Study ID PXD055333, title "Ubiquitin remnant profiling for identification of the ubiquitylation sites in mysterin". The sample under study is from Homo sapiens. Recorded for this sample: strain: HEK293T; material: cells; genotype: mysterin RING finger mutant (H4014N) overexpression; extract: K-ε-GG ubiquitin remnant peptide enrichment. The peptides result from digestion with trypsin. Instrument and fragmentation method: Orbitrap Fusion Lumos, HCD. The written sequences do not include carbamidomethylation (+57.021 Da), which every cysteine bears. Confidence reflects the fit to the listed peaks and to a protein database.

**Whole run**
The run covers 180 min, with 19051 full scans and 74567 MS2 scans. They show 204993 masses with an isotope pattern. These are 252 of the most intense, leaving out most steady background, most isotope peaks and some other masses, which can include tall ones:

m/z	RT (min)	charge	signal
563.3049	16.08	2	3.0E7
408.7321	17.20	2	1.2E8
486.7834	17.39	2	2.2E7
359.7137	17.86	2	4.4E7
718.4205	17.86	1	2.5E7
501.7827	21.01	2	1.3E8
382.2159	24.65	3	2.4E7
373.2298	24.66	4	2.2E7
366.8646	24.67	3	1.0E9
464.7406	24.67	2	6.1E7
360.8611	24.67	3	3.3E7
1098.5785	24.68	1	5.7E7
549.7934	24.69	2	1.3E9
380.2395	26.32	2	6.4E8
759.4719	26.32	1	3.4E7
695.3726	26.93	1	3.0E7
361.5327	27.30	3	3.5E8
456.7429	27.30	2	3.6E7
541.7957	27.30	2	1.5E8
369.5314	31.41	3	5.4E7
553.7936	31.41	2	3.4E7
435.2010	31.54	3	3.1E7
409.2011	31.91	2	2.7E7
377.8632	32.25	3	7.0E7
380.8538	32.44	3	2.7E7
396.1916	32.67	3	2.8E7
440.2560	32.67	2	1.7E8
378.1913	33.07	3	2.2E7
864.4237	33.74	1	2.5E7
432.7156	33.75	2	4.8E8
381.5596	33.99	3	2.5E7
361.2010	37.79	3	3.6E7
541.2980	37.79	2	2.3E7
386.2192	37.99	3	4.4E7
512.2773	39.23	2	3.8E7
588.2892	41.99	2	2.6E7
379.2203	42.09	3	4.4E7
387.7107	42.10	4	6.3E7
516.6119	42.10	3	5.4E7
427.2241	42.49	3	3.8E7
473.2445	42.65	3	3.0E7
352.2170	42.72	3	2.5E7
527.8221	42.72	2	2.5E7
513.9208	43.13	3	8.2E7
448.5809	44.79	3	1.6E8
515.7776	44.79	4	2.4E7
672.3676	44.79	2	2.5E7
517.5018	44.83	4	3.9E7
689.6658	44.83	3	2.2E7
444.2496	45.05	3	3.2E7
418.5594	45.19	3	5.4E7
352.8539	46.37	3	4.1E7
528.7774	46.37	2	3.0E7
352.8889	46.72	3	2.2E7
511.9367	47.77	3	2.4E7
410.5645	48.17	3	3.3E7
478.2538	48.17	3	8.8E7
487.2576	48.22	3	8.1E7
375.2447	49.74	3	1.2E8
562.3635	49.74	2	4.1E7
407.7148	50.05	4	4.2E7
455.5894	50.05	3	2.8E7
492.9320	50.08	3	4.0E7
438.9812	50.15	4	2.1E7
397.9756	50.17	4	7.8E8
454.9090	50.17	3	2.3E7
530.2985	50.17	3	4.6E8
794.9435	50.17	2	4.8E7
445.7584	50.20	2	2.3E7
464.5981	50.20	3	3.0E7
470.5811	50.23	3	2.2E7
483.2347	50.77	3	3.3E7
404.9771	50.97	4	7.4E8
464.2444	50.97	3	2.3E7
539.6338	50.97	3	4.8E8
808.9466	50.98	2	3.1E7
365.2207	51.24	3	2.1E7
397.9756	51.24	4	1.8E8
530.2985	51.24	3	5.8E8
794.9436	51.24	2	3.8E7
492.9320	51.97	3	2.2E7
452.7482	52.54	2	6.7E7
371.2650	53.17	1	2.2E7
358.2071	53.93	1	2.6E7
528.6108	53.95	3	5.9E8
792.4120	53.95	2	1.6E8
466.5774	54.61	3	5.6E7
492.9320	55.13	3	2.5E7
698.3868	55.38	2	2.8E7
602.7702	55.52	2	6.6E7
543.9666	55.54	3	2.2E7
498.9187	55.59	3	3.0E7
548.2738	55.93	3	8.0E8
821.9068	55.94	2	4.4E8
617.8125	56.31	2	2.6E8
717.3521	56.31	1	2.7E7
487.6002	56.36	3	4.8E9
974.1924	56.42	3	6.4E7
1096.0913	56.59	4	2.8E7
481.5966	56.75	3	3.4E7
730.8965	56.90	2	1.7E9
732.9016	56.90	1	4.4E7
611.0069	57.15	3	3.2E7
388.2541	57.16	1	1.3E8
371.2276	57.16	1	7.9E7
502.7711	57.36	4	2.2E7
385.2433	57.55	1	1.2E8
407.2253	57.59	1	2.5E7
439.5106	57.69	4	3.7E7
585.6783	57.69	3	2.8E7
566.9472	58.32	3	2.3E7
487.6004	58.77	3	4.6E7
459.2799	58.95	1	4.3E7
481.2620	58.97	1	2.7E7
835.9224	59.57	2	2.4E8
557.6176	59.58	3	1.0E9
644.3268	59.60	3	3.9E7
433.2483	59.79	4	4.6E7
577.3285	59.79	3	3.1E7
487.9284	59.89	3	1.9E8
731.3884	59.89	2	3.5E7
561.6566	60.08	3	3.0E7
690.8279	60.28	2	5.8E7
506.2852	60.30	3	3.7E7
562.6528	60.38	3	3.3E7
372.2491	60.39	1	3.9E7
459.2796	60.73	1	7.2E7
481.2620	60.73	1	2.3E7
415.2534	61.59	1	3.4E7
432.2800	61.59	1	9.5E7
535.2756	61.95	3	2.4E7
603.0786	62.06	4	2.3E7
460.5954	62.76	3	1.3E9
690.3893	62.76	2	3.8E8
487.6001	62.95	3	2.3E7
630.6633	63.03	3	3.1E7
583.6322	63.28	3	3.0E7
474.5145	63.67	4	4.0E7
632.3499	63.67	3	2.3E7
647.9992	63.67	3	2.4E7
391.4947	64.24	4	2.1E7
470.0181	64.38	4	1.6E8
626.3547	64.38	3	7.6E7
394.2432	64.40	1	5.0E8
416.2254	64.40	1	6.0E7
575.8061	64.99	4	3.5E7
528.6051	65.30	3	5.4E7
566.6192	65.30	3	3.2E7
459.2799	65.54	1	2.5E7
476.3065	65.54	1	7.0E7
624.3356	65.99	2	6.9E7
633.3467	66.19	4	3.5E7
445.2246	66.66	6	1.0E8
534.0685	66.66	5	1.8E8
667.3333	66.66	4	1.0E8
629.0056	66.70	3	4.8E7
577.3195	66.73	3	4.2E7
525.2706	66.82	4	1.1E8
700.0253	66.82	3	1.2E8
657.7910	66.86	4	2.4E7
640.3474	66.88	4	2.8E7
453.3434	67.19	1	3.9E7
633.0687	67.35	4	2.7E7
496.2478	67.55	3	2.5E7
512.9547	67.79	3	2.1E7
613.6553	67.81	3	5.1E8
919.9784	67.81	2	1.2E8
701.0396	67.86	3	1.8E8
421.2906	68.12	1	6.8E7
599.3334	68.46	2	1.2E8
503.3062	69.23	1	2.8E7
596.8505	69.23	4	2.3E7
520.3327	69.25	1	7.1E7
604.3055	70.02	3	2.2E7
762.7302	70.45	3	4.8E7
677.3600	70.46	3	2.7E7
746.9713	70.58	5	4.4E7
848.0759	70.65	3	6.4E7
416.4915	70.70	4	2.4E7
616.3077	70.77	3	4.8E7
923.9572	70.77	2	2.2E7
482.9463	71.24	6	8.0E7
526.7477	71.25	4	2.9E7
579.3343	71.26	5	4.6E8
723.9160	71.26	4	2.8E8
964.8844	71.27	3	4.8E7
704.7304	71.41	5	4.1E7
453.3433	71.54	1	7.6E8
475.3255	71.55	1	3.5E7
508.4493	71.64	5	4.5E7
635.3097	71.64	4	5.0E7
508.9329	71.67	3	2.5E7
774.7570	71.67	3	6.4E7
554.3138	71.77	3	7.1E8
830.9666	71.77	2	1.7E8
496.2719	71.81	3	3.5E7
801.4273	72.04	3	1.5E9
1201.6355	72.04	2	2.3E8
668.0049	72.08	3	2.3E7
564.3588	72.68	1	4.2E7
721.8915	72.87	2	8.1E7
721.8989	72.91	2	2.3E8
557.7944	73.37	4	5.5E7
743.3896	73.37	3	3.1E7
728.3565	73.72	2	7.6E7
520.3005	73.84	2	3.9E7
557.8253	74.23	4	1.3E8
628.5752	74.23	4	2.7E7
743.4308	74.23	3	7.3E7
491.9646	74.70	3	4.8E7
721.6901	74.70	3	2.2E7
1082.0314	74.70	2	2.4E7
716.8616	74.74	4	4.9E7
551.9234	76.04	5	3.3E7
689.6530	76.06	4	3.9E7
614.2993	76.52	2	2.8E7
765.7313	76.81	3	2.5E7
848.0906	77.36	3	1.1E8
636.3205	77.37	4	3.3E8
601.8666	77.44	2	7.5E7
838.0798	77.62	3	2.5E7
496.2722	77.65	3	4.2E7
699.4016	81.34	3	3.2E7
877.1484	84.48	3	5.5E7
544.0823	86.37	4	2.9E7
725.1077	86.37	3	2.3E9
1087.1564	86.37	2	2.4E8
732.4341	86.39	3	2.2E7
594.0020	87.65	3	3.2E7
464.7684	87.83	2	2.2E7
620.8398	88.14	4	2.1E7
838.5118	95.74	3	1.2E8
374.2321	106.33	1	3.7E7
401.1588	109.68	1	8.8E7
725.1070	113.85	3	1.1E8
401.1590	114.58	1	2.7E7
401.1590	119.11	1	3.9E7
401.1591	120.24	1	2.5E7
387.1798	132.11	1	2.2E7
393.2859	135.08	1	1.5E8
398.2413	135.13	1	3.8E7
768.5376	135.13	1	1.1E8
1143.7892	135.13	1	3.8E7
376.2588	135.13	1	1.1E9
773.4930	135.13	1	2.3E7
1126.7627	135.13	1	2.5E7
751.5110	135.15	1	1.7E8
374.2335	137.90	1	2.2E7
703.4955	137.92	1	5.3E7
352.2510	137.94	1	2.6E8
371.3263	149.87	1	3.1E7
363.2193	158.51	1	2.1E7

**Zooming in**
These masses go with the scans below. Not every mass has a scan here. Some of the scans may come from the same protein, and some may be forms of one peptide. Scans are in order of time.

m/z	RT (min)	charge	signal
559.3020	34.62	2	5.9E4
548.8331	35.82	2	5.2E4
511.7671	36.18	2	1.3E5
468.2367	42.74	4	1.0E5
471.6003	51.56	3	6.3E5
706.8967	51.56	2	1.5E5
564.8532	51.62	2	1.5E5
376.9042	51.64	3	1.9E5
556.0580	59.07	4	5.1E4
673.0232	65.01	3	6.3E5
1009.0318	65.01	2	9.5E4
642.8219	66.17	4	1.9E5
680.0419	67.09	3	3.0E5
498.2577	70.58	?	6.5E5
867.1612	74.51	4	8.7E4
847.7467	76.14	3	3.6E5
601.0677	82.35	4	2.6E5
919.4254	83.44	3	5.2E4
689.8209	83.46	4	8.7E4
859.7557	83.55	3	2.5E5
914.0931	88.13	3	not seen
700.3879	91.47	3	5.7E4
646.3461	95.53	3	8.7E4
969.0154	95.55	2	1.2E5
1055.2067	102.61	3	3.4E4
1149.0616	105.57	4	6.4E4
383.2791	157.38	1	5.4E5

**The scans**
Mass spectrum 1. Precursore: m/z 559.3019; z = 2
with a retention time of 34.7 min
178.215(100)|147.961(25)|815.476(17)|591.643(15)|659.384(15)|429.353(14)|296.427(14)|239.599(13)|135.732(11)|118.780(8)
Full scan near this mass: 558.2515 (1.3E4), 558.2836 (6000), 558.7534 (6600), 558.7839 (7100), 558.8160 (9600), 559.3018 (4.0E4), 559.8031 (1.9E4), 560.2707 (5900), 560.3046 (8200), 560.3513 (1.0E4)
Peak identities: 659.384 (y4) | 815.476 (y6 +GV)
Likeliest peptide: NSTGVEIK(gg)R (confidence 0.90)
From: CCR4-NOT transcription complex subunit 11 (CNOT11, Q9UKZ1)

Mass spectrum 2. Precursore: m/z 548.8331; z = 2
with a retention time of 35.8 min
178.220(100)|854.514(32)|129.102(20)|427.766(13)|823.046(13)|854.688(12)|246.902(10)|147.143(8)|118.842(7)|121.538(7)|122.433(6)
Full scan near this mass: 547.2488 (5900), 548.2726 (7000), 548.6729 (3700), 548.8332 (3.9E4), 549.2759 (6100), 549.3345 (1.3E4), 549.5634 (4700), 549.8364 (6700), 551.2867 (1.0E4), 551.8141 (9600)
Peak identities: 854.514 (y6) | 427.766 (y6^2)
Likeliest peptide: KNPLK(gg)NLR (confidence 0.55)
From: Large ribosomal subunit protein uL4 (RPL4, P36578), if the peptide is right

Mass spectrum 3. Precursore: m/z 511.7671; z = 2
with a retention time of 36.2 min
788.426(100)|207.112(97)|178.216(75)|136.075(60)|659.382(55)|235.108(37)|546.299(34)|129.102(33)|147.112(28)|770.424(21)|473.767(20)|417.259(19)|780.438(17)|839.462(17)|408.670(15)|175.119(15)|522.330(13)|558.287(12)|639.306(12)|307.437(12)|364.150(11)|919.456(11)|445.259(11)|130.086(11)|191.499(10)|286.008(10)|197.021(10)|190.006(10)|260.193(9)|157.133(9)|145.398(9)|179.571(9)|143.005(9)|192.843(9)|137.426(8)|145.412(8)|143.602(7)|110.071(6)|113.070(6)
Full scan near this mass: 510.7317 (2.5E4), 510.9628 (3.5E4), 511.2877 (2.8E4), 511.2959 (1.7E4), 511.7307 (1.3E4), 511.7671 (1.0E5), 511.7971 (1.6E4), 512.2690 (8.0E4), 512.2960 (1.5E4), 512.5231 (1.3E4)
Peak identities: 175.119 (y1 +R) | 417.259 (y2 +K(gg)) | 546.299 (y3 +E) | 659.382 (y4 +I) | 788.426 (y5 +E) | 235.108 (b2 +AY) | 364.150 (b3 +E) | 207.112 (a2) | 136.075 (Imm-Y)
Likeliest peptide: AYEIEK(gg)R (confidence 0.65); else AYELEK(gg)R (confidence 0.25)
Mass alone cannot separate the I and L versions.
From: Histone lysine demethylase PHF8 (PHF8, Q9UPP1) (or a close relative)

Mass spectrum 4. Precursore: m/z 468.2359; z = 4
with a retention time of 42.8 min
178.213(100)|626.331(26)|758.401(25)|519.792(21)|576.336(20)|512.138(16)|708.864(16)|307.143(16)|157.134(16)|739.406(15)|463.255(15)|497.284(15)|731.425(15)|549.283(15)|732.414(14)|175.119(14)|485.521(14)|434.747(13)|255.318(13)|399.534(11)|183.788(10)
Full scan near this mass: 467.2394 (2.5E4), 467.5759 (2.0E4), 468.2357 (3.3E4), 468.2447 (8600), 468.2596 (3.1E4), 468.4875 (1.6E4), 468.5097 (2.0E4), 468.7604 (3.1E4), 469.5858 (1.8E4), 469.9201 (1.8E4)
Peak identities: 175.119 (y1 +R) | 731.425 (y5) | 434.747 (y6^2 +H) | 463.255 (y7^2 +G) | 519.792 (y8^2 +L) | 576.336 (y9^2 +L)
Likeliest peptide: KGDECELLGHSK(gg)NIR (confidence 0.90)
From: Elongation factor Tu, mitochondrial (TUFM, P49411)

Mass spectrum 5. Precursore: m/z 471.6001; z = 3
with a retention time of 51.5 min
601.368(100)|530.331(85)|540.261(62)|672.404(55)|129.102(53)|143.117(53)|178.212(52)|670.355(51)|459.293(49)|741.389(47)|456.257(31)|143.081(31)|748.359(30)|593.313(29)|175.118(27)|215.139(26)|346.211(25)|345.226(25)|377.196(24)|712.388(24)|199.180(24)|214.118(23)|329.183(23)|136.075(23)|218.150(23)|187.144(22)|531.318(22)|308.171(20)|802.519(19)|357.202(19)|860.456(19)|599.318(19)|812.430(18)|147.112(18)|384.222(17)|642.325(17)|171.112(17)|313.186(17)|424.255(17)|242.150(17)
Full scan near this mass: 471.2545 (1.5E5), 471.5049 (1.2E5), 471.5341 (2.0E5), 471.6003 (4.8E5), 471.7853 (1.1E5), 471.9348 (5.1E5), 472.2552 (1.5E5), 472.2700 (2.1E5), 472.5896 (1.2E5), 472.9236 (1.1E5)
Peak identities: 147.112 (y1 +K) | 218.150 (y2 +A) | 346.211 (y3 +Q) | 459.293 (y4 +L) | 530.331 (y5 +A) | 601.368 (y6 +A) | 672.404 (y7 +A) | 599.318 (b5) | 670.355 (b6 +A) | 741.389 (b7 +A) | 812.430 (b8 +A) | 129.102 (y1-H2O) | 329.183 (y3-NH3) | 143.081 (AA internal) | 214.118 (AAA internal) | 242.150 (LQ internal) | 313.186 (ALQ internal) | 384.222 (AALQ internal) | 456.257 (K(gg)AAA internal)
Likeliest peptide: VDK(gg)AAAAAAALQAK (confidence 0.99)
From: Large ribosomal subunit protein uL4 (RPL4, P36578)

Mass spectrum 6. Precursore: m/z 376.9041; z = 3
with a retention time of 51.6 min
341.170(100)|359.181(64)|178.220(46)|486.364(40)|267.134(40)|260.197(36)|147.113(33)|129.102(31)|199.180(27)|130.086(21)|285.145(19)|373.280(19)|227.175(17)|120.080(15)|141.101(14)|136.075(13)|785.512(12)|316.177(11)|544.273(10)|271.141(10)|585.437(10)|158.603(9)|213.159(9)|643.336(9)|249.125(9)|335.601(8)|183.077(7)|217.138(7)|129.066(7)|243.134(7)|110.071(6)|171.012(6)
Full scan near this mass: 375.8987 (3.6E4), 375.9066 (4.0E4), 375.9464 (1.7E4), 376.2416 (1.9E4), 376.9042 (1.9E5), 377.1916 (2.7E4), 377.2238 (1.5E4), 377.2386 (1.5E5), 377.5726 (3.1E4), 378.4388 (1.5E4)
Peak identities: 147.113 (y1 +K) | 260.197 (y2 +L) | 373.280 (y3 +L) | 486.364 (y4 +L) | 585.437 (y5 +V) | 785.512 (y7 +EA) | 544.273 (b4) | 643.336 (b5 +V) | 129.102 (y1-H2O) | 130.086 (y1-NH3)
Likeliest peptide: TK(gg)EAVLLLK (confidence 0.99)
From: Large ribosomal subunit protein uL4 (RPL4, P36578)

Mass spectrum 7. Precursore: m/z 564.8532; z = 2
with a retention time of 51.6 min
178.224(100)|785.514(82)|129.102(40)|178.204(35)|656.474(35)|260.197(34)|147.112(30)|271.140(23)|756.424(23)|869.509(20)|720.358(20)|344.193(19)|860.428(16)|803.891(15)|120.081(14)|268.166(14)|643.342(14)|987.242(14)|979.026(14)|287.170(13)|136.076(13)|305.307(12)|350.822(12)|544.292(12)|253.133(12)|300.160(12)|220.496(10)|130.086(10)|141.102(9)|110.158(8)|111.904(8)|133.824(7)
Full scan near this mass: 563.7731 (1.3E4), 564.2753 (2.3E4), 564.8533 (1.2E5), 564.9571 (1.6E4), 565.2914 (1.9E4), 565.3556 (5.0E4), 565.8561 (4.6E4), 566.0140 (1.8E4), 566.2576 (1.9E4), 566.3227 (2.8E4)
The same neutral mass as scan 6, in a different charge state and at about the same time. The peaks in common include that scan's b5, y1, y2 and y7.
Peak identities: 147.112 (y1 +K) | 260.197 (y2 +L) | 656.474 (y6) | 785.514 (y7 +E) | 344.193 (b2 +TK(gg)) | 643.342 (b5 +EAV) | 756.424 (b6 +L) | 869.509 (b7 +L) | 129.102 (y1-H2O) | 130.086 (y1-NH3)
Likeliest peptide: TK(gg)EAVLLLK (confidence 0.99)
From: Large ribosomal subunit protein uL4 (RPL4, P36578)

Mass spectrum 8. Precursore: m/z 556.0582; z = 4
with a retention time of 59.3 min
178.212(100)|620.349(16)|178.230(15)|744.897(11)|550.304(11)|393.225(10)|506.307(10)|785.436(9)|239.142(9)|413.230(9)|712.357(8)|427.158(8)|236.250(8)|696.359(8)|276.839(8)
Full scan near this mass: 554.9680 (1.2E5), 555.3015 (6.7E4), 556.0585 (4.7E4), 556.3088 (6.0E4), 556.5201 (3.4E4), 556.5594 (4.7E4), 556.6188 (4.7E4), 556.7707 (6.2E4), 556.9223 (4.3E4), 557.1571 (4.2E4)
Peak identities: 393.225 (y3 +AFR) | 506.307 (y4 +L) | 620.349 (y5 +N) | 712.357 (b6) | 744.897 (b13^2)
Likeliest peptide: RHPASYLVHGGK(gg)ALNLAFR (confidence 0.90)
From: Histone lysine demethylase PHF8 (PHF8, Q9UPP1)

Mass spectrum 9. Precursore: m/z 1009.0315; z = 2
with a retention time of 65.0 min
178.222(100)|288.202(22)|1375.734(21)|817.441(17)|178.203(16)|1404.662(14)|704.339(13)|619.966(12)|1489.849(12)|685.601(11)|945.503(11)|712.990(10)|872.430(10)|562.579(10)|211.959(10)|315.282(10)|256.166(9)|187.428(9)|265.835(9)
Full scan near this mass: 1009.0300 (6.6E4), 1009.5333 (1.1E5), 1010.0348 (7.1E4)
Peak identities: 288.202 (y2 +LR) | 817.441 (y7) | 945.503 (y8 +Q) | 1375.734 (y11 +STK(gg)) | 256.166 (b3 +AAL)
Likeliest peptide: AALESGISTK(gg)QLTEADLR (confidence 0.90)
From: MAGUK p55 subfamily member 2 (MPP2, Q14168)

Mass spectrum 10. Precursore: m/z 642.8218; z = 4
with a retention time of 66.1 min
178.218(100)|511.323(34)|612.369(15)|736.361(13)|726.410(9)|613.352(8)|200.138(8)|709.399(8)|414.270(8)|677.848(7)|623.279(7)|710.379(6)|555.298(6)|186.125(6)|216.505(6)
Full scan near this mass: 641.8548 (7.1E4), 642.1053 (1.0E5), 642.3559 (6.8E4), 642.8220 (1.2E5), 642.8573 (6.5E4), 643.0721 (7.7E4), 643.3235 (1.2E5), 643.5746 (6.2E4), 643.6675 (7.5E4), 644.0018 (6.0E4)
Peak identities: 414.270 (y4) | 511.323 (y5 +P) | 612.369 (y6 +T) | 726.410 (y7 +N) | 613.352 (b5)
Likeliest peptide: LKEIEK(gg)QDDMTSFYNTPPLGK (confidence 0.75); else LK(gg)EIEKQDDMTSFYNTPPLGK (confidence 0.15)
Same sequence; the site is what is uncertain.
From: Phosphorylase b kinase regulatory subunit beta (PHKB, Q93100)

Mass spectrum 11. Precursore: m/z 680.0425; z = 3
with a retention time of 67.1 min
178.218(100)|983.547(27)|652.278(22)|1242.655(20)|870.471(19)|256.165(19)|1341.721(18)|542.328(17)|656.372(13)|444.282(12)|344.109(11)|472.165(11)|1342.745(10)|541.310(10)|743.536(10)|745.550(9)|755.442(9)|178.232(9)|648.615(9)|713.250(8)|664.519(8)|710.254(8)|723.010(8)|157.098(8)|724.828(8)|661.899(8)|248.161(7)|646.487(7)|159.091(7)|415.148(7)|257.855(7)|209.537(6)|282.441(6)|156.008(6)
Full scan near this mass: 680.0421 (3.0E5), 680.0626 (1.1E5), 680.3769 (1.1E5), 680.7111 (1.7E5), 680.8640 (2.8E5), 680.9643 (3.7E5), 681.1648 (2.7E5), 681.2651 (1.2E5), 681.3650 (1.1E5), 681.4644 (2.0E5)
Peak identities: 542.328 (y5) | 656.372 (y6 +N) | 755.442 (y7 +V) | 870.471 (y8 +D) | 983.547 (y9 +L) | 1242.655 (y11 +CV) | 1341.721 (y12 +V) | 157.098 (b2 +GV) | 256.165 (b3 +V)
Likeliest peptide: GVVAAGK(gg)VCVLDVNPQAVK (confidence 0.99)
From: MAGUK p55 subfamily member 2 (MPP2, Q14168)

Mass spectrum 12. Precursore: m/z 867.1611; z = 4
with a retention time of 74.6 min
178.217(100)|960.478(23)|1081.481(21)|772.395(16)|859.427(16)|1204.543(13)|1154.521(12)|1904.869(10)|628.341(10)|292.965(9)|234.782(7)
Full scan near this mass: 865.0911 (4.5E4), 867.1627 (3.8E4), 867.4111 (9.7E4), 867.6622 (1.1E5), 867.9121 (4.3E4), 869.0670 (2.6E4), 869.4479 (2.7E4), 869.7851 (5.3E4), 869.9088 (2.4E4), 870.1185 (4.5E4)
Peak identities: 628.341 (y6) | 772.395 (y8 +GS) | 859.427 (y9 +S) | 960.478 (y10 +T) | 1154.521 (b19^2)
Likeliest peptide: STLHPVGCEDDQSLSK(gg)YEFVVTSGSPVAADR (confidence 0.60)
From: Folliculin (FLCN, Q8NFG4), if the peptide is right

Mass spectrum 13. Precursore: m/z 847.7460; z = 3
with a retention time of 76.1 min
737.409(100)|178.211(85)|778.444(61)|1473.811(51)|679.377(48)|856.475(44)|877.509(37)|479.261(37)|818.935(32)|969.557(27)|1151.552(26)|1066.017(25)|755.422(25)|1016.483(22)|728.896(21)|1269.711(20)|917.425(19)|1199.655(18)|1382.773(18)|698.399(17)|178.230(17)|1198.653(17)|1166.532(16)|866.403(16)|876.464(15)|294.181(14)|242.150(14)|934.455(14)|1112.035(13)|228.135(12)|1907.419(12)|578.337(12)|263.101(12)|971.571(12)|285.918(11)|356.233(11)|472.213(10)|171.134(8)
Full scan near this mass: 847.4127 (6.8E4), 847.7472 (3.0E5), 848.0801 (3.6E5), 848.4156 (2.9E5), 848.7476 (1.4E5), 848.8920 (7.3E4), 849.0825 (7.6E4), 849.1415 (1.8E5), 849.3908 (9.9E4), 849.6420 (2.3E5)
Peak identities: 294.181 (y2 +FK) | 479.261 (y4 +GQ) | 578.337 (y5 +V) | 679.377 (y6 +T) | 778.444 (y7 +V) | 877.509 (y8 +V) | 1473.811 (y12) | 737.409 (y12^2) | 818.935 (y13^2 +Y) | 728.896 (y12-NH3^2) | 228.135 (NL internal) | 263.101 (DF internal)
Likeliest peptide: GDFDENLNYPEQK(gg)VVTVGQFK (confidence 0.90)
From: Vacuolar protein sorting-associated protein 29 (VPS29, Q9UBQ0)

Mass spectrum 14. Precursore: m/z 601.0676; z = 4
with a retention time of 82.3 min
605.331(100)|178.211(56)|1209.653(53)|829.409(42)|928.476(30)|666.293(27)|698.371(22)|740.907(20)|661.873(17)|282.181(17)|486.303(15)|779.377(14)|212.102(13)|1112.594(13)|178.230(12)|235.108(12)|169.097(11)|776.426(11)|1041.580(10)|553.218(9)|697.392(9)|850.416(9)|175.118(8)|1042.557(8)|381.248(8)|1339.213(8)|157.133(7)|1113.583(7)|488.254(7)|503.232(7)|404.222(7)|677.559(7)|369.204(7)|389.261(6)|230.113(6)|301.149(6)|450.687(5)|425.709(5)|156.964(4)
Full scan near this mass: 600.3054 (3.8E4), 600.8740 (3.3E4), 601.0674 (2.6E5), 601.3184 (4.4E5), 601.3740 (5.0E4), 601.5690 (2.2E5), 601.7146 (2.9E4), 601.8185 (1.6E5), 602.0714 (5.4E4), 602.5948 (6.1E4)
Peak identities: 175.118 (y1 +R) | 369.204 (y3 +GH) | 698.371 (y5 +SK(gg)) | 829.409 (y6 +M) | 928.476 (y7 +V) | 1112.594 (y9 +AL) | 1209.653 (y10 +P) | 605.331 (y10^2) | 661.873 (y11^2 +L) | 697.392 (y12^2 +A) | 740.907 (y13^2 +S) | 776.426 (y14^2 +A) | 235.108 (b2 +YA) | 666.293 (b6) | 779.377 (b7 +L) | 850.416 (b8 +A) | 169.097 (PA internal) | 212.102 (AAS-H2O internal) | 230.113 (AAS internal) | 282.181 (ALP internal) | 301.149 (AASA internal) | 381.248 (PALV internal)
Likeliest peptide: YAICSALAASALPALVMSK(gg)GHR (confidence 0.99)
From: Large ribosomal subunit protein uL4 (RPL4, P36578)

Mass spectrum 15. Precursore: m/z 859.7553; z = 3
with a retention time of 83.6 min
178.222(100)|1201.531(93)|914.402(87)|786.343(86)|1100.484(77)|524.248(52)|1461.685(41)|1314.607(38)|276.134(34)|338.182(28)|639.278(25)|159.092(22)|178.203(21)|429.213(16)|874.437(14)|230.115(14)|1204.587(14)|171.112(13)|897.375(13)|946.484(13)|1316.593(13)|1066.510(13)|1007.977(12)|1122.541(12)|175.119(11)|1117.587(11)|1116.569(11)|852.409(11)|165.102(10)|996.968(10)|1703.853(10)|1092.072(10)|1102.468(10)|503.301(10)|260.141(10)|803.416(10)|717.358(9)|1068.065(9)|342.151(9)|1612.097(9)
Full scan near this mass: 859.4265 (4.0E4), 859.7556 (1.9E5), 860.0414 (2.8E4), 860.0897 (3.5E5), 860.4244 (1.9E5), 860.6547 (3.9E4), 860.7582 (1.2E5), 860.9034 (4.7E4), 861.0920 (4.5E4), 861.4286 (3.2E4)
Peak identities: 175.119 (y1 +R) | 338.182 (y2 +Y) | 524.248 (y4 +GE) | 639.278 (y5 +D) | 786.343 (y6 +F) | 914.402 (y7 +Q) | 1100.484 (y8 +W) | 1201.531 (y9 +T) | 1314.607 (y10 +L) | 1461.685 (y11 +F) | 852.409 (y12^2 +K(gg)) | 1066.510 (y16^2) | 171.112 (b2 +AV) | 803.416 (b7) | 874.437 (b8 +A) | 1116.569 (b9 +K(gg)) | 897.375 (y7-NH3) | 429.213 (b4-NH3) | 230.115 (QT internal) | 276.134 (FQ internal) | 503.301 (K(gg)FL internal) | 159.092 (Imm-W)
Likeliest peptide: AVFQTQQAK(gg)FLTWQFDGEYR (confidence 0.99)
From: Mitochondrial import receptor subunit TOM40B (TOMM40L, Q969M1)

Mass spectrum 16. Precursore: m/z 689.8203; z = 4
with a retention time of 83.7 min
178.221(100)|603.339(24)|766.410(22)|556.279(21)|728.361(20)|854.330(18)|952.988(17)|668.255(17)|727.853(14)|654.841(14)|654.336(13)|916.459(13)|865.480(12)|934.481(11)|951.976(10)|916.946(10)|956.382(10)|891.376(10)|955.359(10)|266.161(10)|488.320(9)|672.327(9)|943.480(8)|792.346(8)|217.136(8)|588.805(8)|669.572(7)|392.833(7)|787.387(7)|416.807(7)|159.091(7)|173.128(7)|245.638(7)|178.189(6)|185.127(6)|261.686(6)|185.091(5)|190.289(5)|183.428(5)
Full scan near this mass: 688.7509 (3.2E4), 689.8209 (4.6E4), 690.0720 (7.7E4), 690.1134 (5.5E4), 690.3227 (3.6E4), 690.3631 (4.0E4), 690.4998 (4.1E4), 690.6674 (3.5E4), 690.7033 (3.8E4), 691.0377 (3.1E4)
Peak identities: 668.255 (y5) | 854.330 (y6 +W) | 955.359 (y7 +T) | 266.161 (b2 +HK) | 556.279 (b9^2) | 654.336 (b11^2 +PV) | 727.853 (b12^2 +M(ox)) | 951.976 (b16^2) | 891.376 (y7-CH4SO) | 159.091 (Imm-W) | 654.841 (b11^2 13C) | 728.361 (b12^2 13C)
Likeliest peptide: HKPFVSHFMPVM(ox)FSLTWDM(ox)ACR (confidence 0.90)
From: Elongation factor Tu, mitochondrial (TUFM, P49411)

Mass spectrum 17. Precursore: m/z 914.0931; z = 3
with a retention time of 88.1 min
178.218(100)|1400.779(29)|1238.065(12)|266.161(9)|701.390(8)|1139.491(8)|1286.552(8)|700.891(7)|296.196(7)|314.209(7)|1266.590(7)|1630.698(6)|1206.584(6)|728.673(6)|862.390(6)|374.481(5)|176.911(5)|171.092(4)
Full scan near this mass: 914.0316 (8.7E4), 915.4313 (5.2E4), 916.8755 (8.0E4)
Peak identities: 1139.491 (y9) | 1286.552 (y10 +F) | 1238.065 (y20^2) | 266.161 (b2 +HK) | 1206.584 (b10-H2O)
Likeliest peptide: HKPFVSHFM(ox)PVMFSLTWDMACR (confidence 0.35); else HKPFVSHFMPVM(ox)FSLTWDMACR (confidence 0.20)
Same sequence; the site is what is uncertain.
From: Elongation factor Tu, mitochondrial (TUFM, P49411), if the peptide is right

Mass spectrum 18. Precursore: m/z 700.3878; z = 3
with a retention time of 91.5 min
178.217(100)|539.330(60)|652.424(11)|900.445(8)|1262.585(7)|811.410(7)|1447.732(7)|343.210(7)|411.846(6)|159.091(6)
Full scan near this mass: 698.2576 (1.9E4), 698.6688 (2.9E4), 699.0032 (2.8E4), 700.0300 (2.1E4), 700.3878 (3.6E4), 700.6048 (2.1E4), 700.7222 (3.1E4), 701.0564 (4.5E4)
Peak identities: 343.210 (y3 +PAR) | 539.330 (y5 +PV) | 652.424 (y6 +I) | 1447.732 (b12)
Likeliest peptide: SVQK(gg)LLDAVDTYIPVPAR (confidence 0.60)
From: Elongation factor Tu, mitochondrial (TUFM, P49411), if the peptide is right

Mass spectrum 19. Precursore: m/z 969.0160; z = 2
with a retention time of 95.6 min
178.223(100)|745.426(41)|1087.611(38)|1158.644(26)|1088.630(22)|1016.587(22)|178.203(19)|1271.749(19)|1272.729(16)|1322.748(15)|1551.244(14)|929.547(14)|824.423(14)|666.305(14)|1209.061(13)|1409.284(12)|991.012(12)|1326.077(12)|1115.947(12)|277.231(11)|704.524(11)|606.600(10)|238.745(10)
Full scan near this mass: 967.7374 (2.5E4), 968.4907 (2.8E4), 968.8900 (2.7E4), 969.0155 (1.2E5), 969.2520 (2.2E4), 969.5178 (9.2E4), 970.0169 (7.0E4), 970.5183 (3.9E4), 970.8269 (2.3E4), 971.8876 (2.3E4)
Peak identities: 745.426 (y7) | 929.547 (y9 +AL) | 1016.587 (y10 +S) | 1087.611 (y11 +A) | 1158.644 (y12 +A) | 1271.749 (y13 +L) | 666.305 (b6)
Likeliest peptide: YAICSALAASALPALVMSK (confidence 0.90)
From: Large ribosomal subunit protein uL4 (RPL4, P36578)

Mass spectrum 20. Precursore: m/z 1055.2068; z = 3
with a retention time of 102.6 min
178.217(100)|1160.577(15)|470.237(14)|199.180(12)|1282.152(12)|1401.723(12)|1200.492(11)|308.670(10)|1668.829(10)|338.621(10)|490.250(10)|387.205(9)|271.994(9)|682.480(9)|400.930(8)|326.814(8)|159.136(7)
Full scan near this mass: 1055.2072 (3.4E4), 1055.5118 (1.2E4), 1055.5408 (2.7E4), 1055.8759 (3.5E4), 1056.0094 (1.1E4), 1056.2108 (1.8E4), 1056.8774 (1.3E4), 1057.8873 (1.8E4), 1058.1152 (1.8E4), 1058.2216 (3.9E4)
Peak identities: 1160.577 (y9) | 1401.723 (y11 +LQ) | 1282.152 (y22^2) | 387.205 (b3 +IIC) | 470.237 (b4-H2O) | 199.180 (a2)
Likeliest peptide: IICTITPVSFDETLTALQFASTAK(gg)YMK (confidence 0.60)
From: Centromere-associated protein E (CENPE, Q02224), if the peptide is right

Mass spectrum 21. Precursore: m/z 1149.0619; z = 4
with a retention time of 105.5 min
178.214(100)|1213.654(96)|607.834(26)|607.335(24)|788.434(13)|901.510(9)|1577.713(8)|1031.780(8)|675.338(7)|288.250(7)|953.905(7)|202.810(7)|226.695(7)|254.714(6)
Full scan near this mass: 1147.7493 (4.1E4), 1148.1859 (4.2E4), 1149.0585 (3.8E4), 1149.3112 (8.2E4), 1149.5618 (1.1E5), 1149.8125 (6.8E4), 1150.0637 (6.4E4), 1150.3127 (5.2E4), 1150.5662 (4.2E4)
Peak identities: 675.338 (y4) | 788.434 (y5 +L) | 901.510 (y6 +L) | 1213.654 (y9 +PSQ) | 607.335 (y9^2) | 1577.713 (b29^2) | 607.834 (y9^2 13C)
Likeliest peptide: FNAGDLLQIVNQDDANWWQACHVEGGSAGLIPSQLLEEK(gg)R (confidence 0.60)
From: MAGUK p55 subfamily member 2 (MPP2, Q14168), if the peptide is right

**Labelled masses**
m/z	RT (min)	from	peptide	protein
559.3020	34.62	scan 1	NSTGVEIK(gg)R	CNOT11
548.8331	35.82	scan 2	KNPLK(gg)NLR (uncertain)	RPL4, if the peptide is right
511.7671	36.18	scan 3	AYEIEK(gg)R (I or L uncertain)	PHF8 (or a close relative)
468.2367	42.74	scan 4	KGDECELLGHSK(gg)NIR	TUFM
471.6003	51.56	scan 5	VDK(gg)AAAAAAALQAK	RPL4
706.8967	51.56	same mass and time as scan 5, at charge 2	VDK(gg)AAAAAAALQAK	RPL4
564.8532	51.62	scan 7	TK(gg)EAVLLLK	RPL4
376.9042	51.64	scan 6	TK(gg)EAVLLLK	RPL4
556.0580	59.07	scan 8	RHPASYLVHGGK(gg)ALNLAFR	PHF8
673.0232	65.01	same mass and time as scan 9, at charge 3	AALESGISTK(gg)QLTEADLR	MPP2
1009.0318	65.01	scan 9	AALESGISTK(gg)QLTEADLR	MPP2
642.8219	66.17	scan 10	LKEIEK(gg)QDDMTSFYNTPPLGK (site uncertain)	PHKB
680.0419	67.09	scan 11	GVVAAGK(gg)VCVLDVNPQAVK	MPP2
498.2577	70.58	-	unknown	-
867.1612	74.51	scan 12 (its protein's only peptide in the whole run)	STLHPVGCEDDQSLSK(gg)YEFVVTSGSPVAADR (uncertain)	FLCN, if the peptide is right (rests on one peptide)
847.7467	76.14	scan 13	GDFDENLNYPEQK(gg)VVTVGQFK	VPS29
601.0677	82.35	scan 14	YAICSALAASALPALVMSK(gg)GHR	RPL4
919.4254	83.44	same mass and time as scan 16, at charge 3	HKPFVSHFMPVM(ox)FSLTWDM(ox)ACR	TUFM
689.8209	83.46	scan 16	HKPFVSHFMPVM(ox)FSLTWDM(ox)ACR	TUFM
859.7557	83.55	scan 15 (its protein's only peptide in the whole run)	AVFQTQQAK(gg)FLTWQFDGEYR	TOMM40L (rests on one peptide)
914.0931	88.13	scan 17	HKPFVSHFM(ox)PVMFSLTWDMACR (only a guess)	TUFM, if the peptide is right
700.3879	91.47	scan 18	SVQK(gg)LLDAVDTYIPVPAR (uncertain)	TUFM, if the peptide is right
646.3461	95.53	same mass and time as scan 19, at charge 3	YAICSALAASALPALVMSK	RPL4
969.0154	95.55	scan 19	YAICSALAASALPALVMSK	RPL4
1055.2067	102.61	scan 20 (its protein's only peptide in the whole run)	IICTITPVSFDETLTALQFASTAK(gg)YMK (uncertain)	CENPE, if the peptide is right (rests on one peptide)
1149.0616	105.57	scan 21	FNAGDLLQIVNQDDANWWQACHVEGGSAGLIPSQLLEEK(gg)R (uncertain)	MPP2, if the peptide is right
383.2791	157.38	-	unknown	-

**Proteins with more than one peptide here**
- Scans 3 and 8: 2 peptides of Histone lysine demethylase PHF8 (PHF8, Q9UPP1). These scans cover residues 382-388 and 423-441 of its 1060 residues. 1 of the peptides could also come from a close relative.
- Scans 4 and 16: 2 peptides of Elongation factor Tu, mitochondrial (TUFM, P49411). These scans cover residues 289-303 and 370-391 of its 455 residues. Scans 17 and 18 may belong here too.
- Scans 5, 6, 7, 14 and 19: 4 peptides of Large ribosomal subunit protein uL4 (RPL4, P36578). These scans cover residues 122-143, 164-172 and 351-364 of its 427 residues. Scan 2 may belong here too.
- Scans 9 and 11: 2 peptides of MAGUK p55 subfamily member 2 (MPP2, Q14168). These scans cover residues 460-478 and 506-523 of its 576 residues. Scan 21 may belong here too.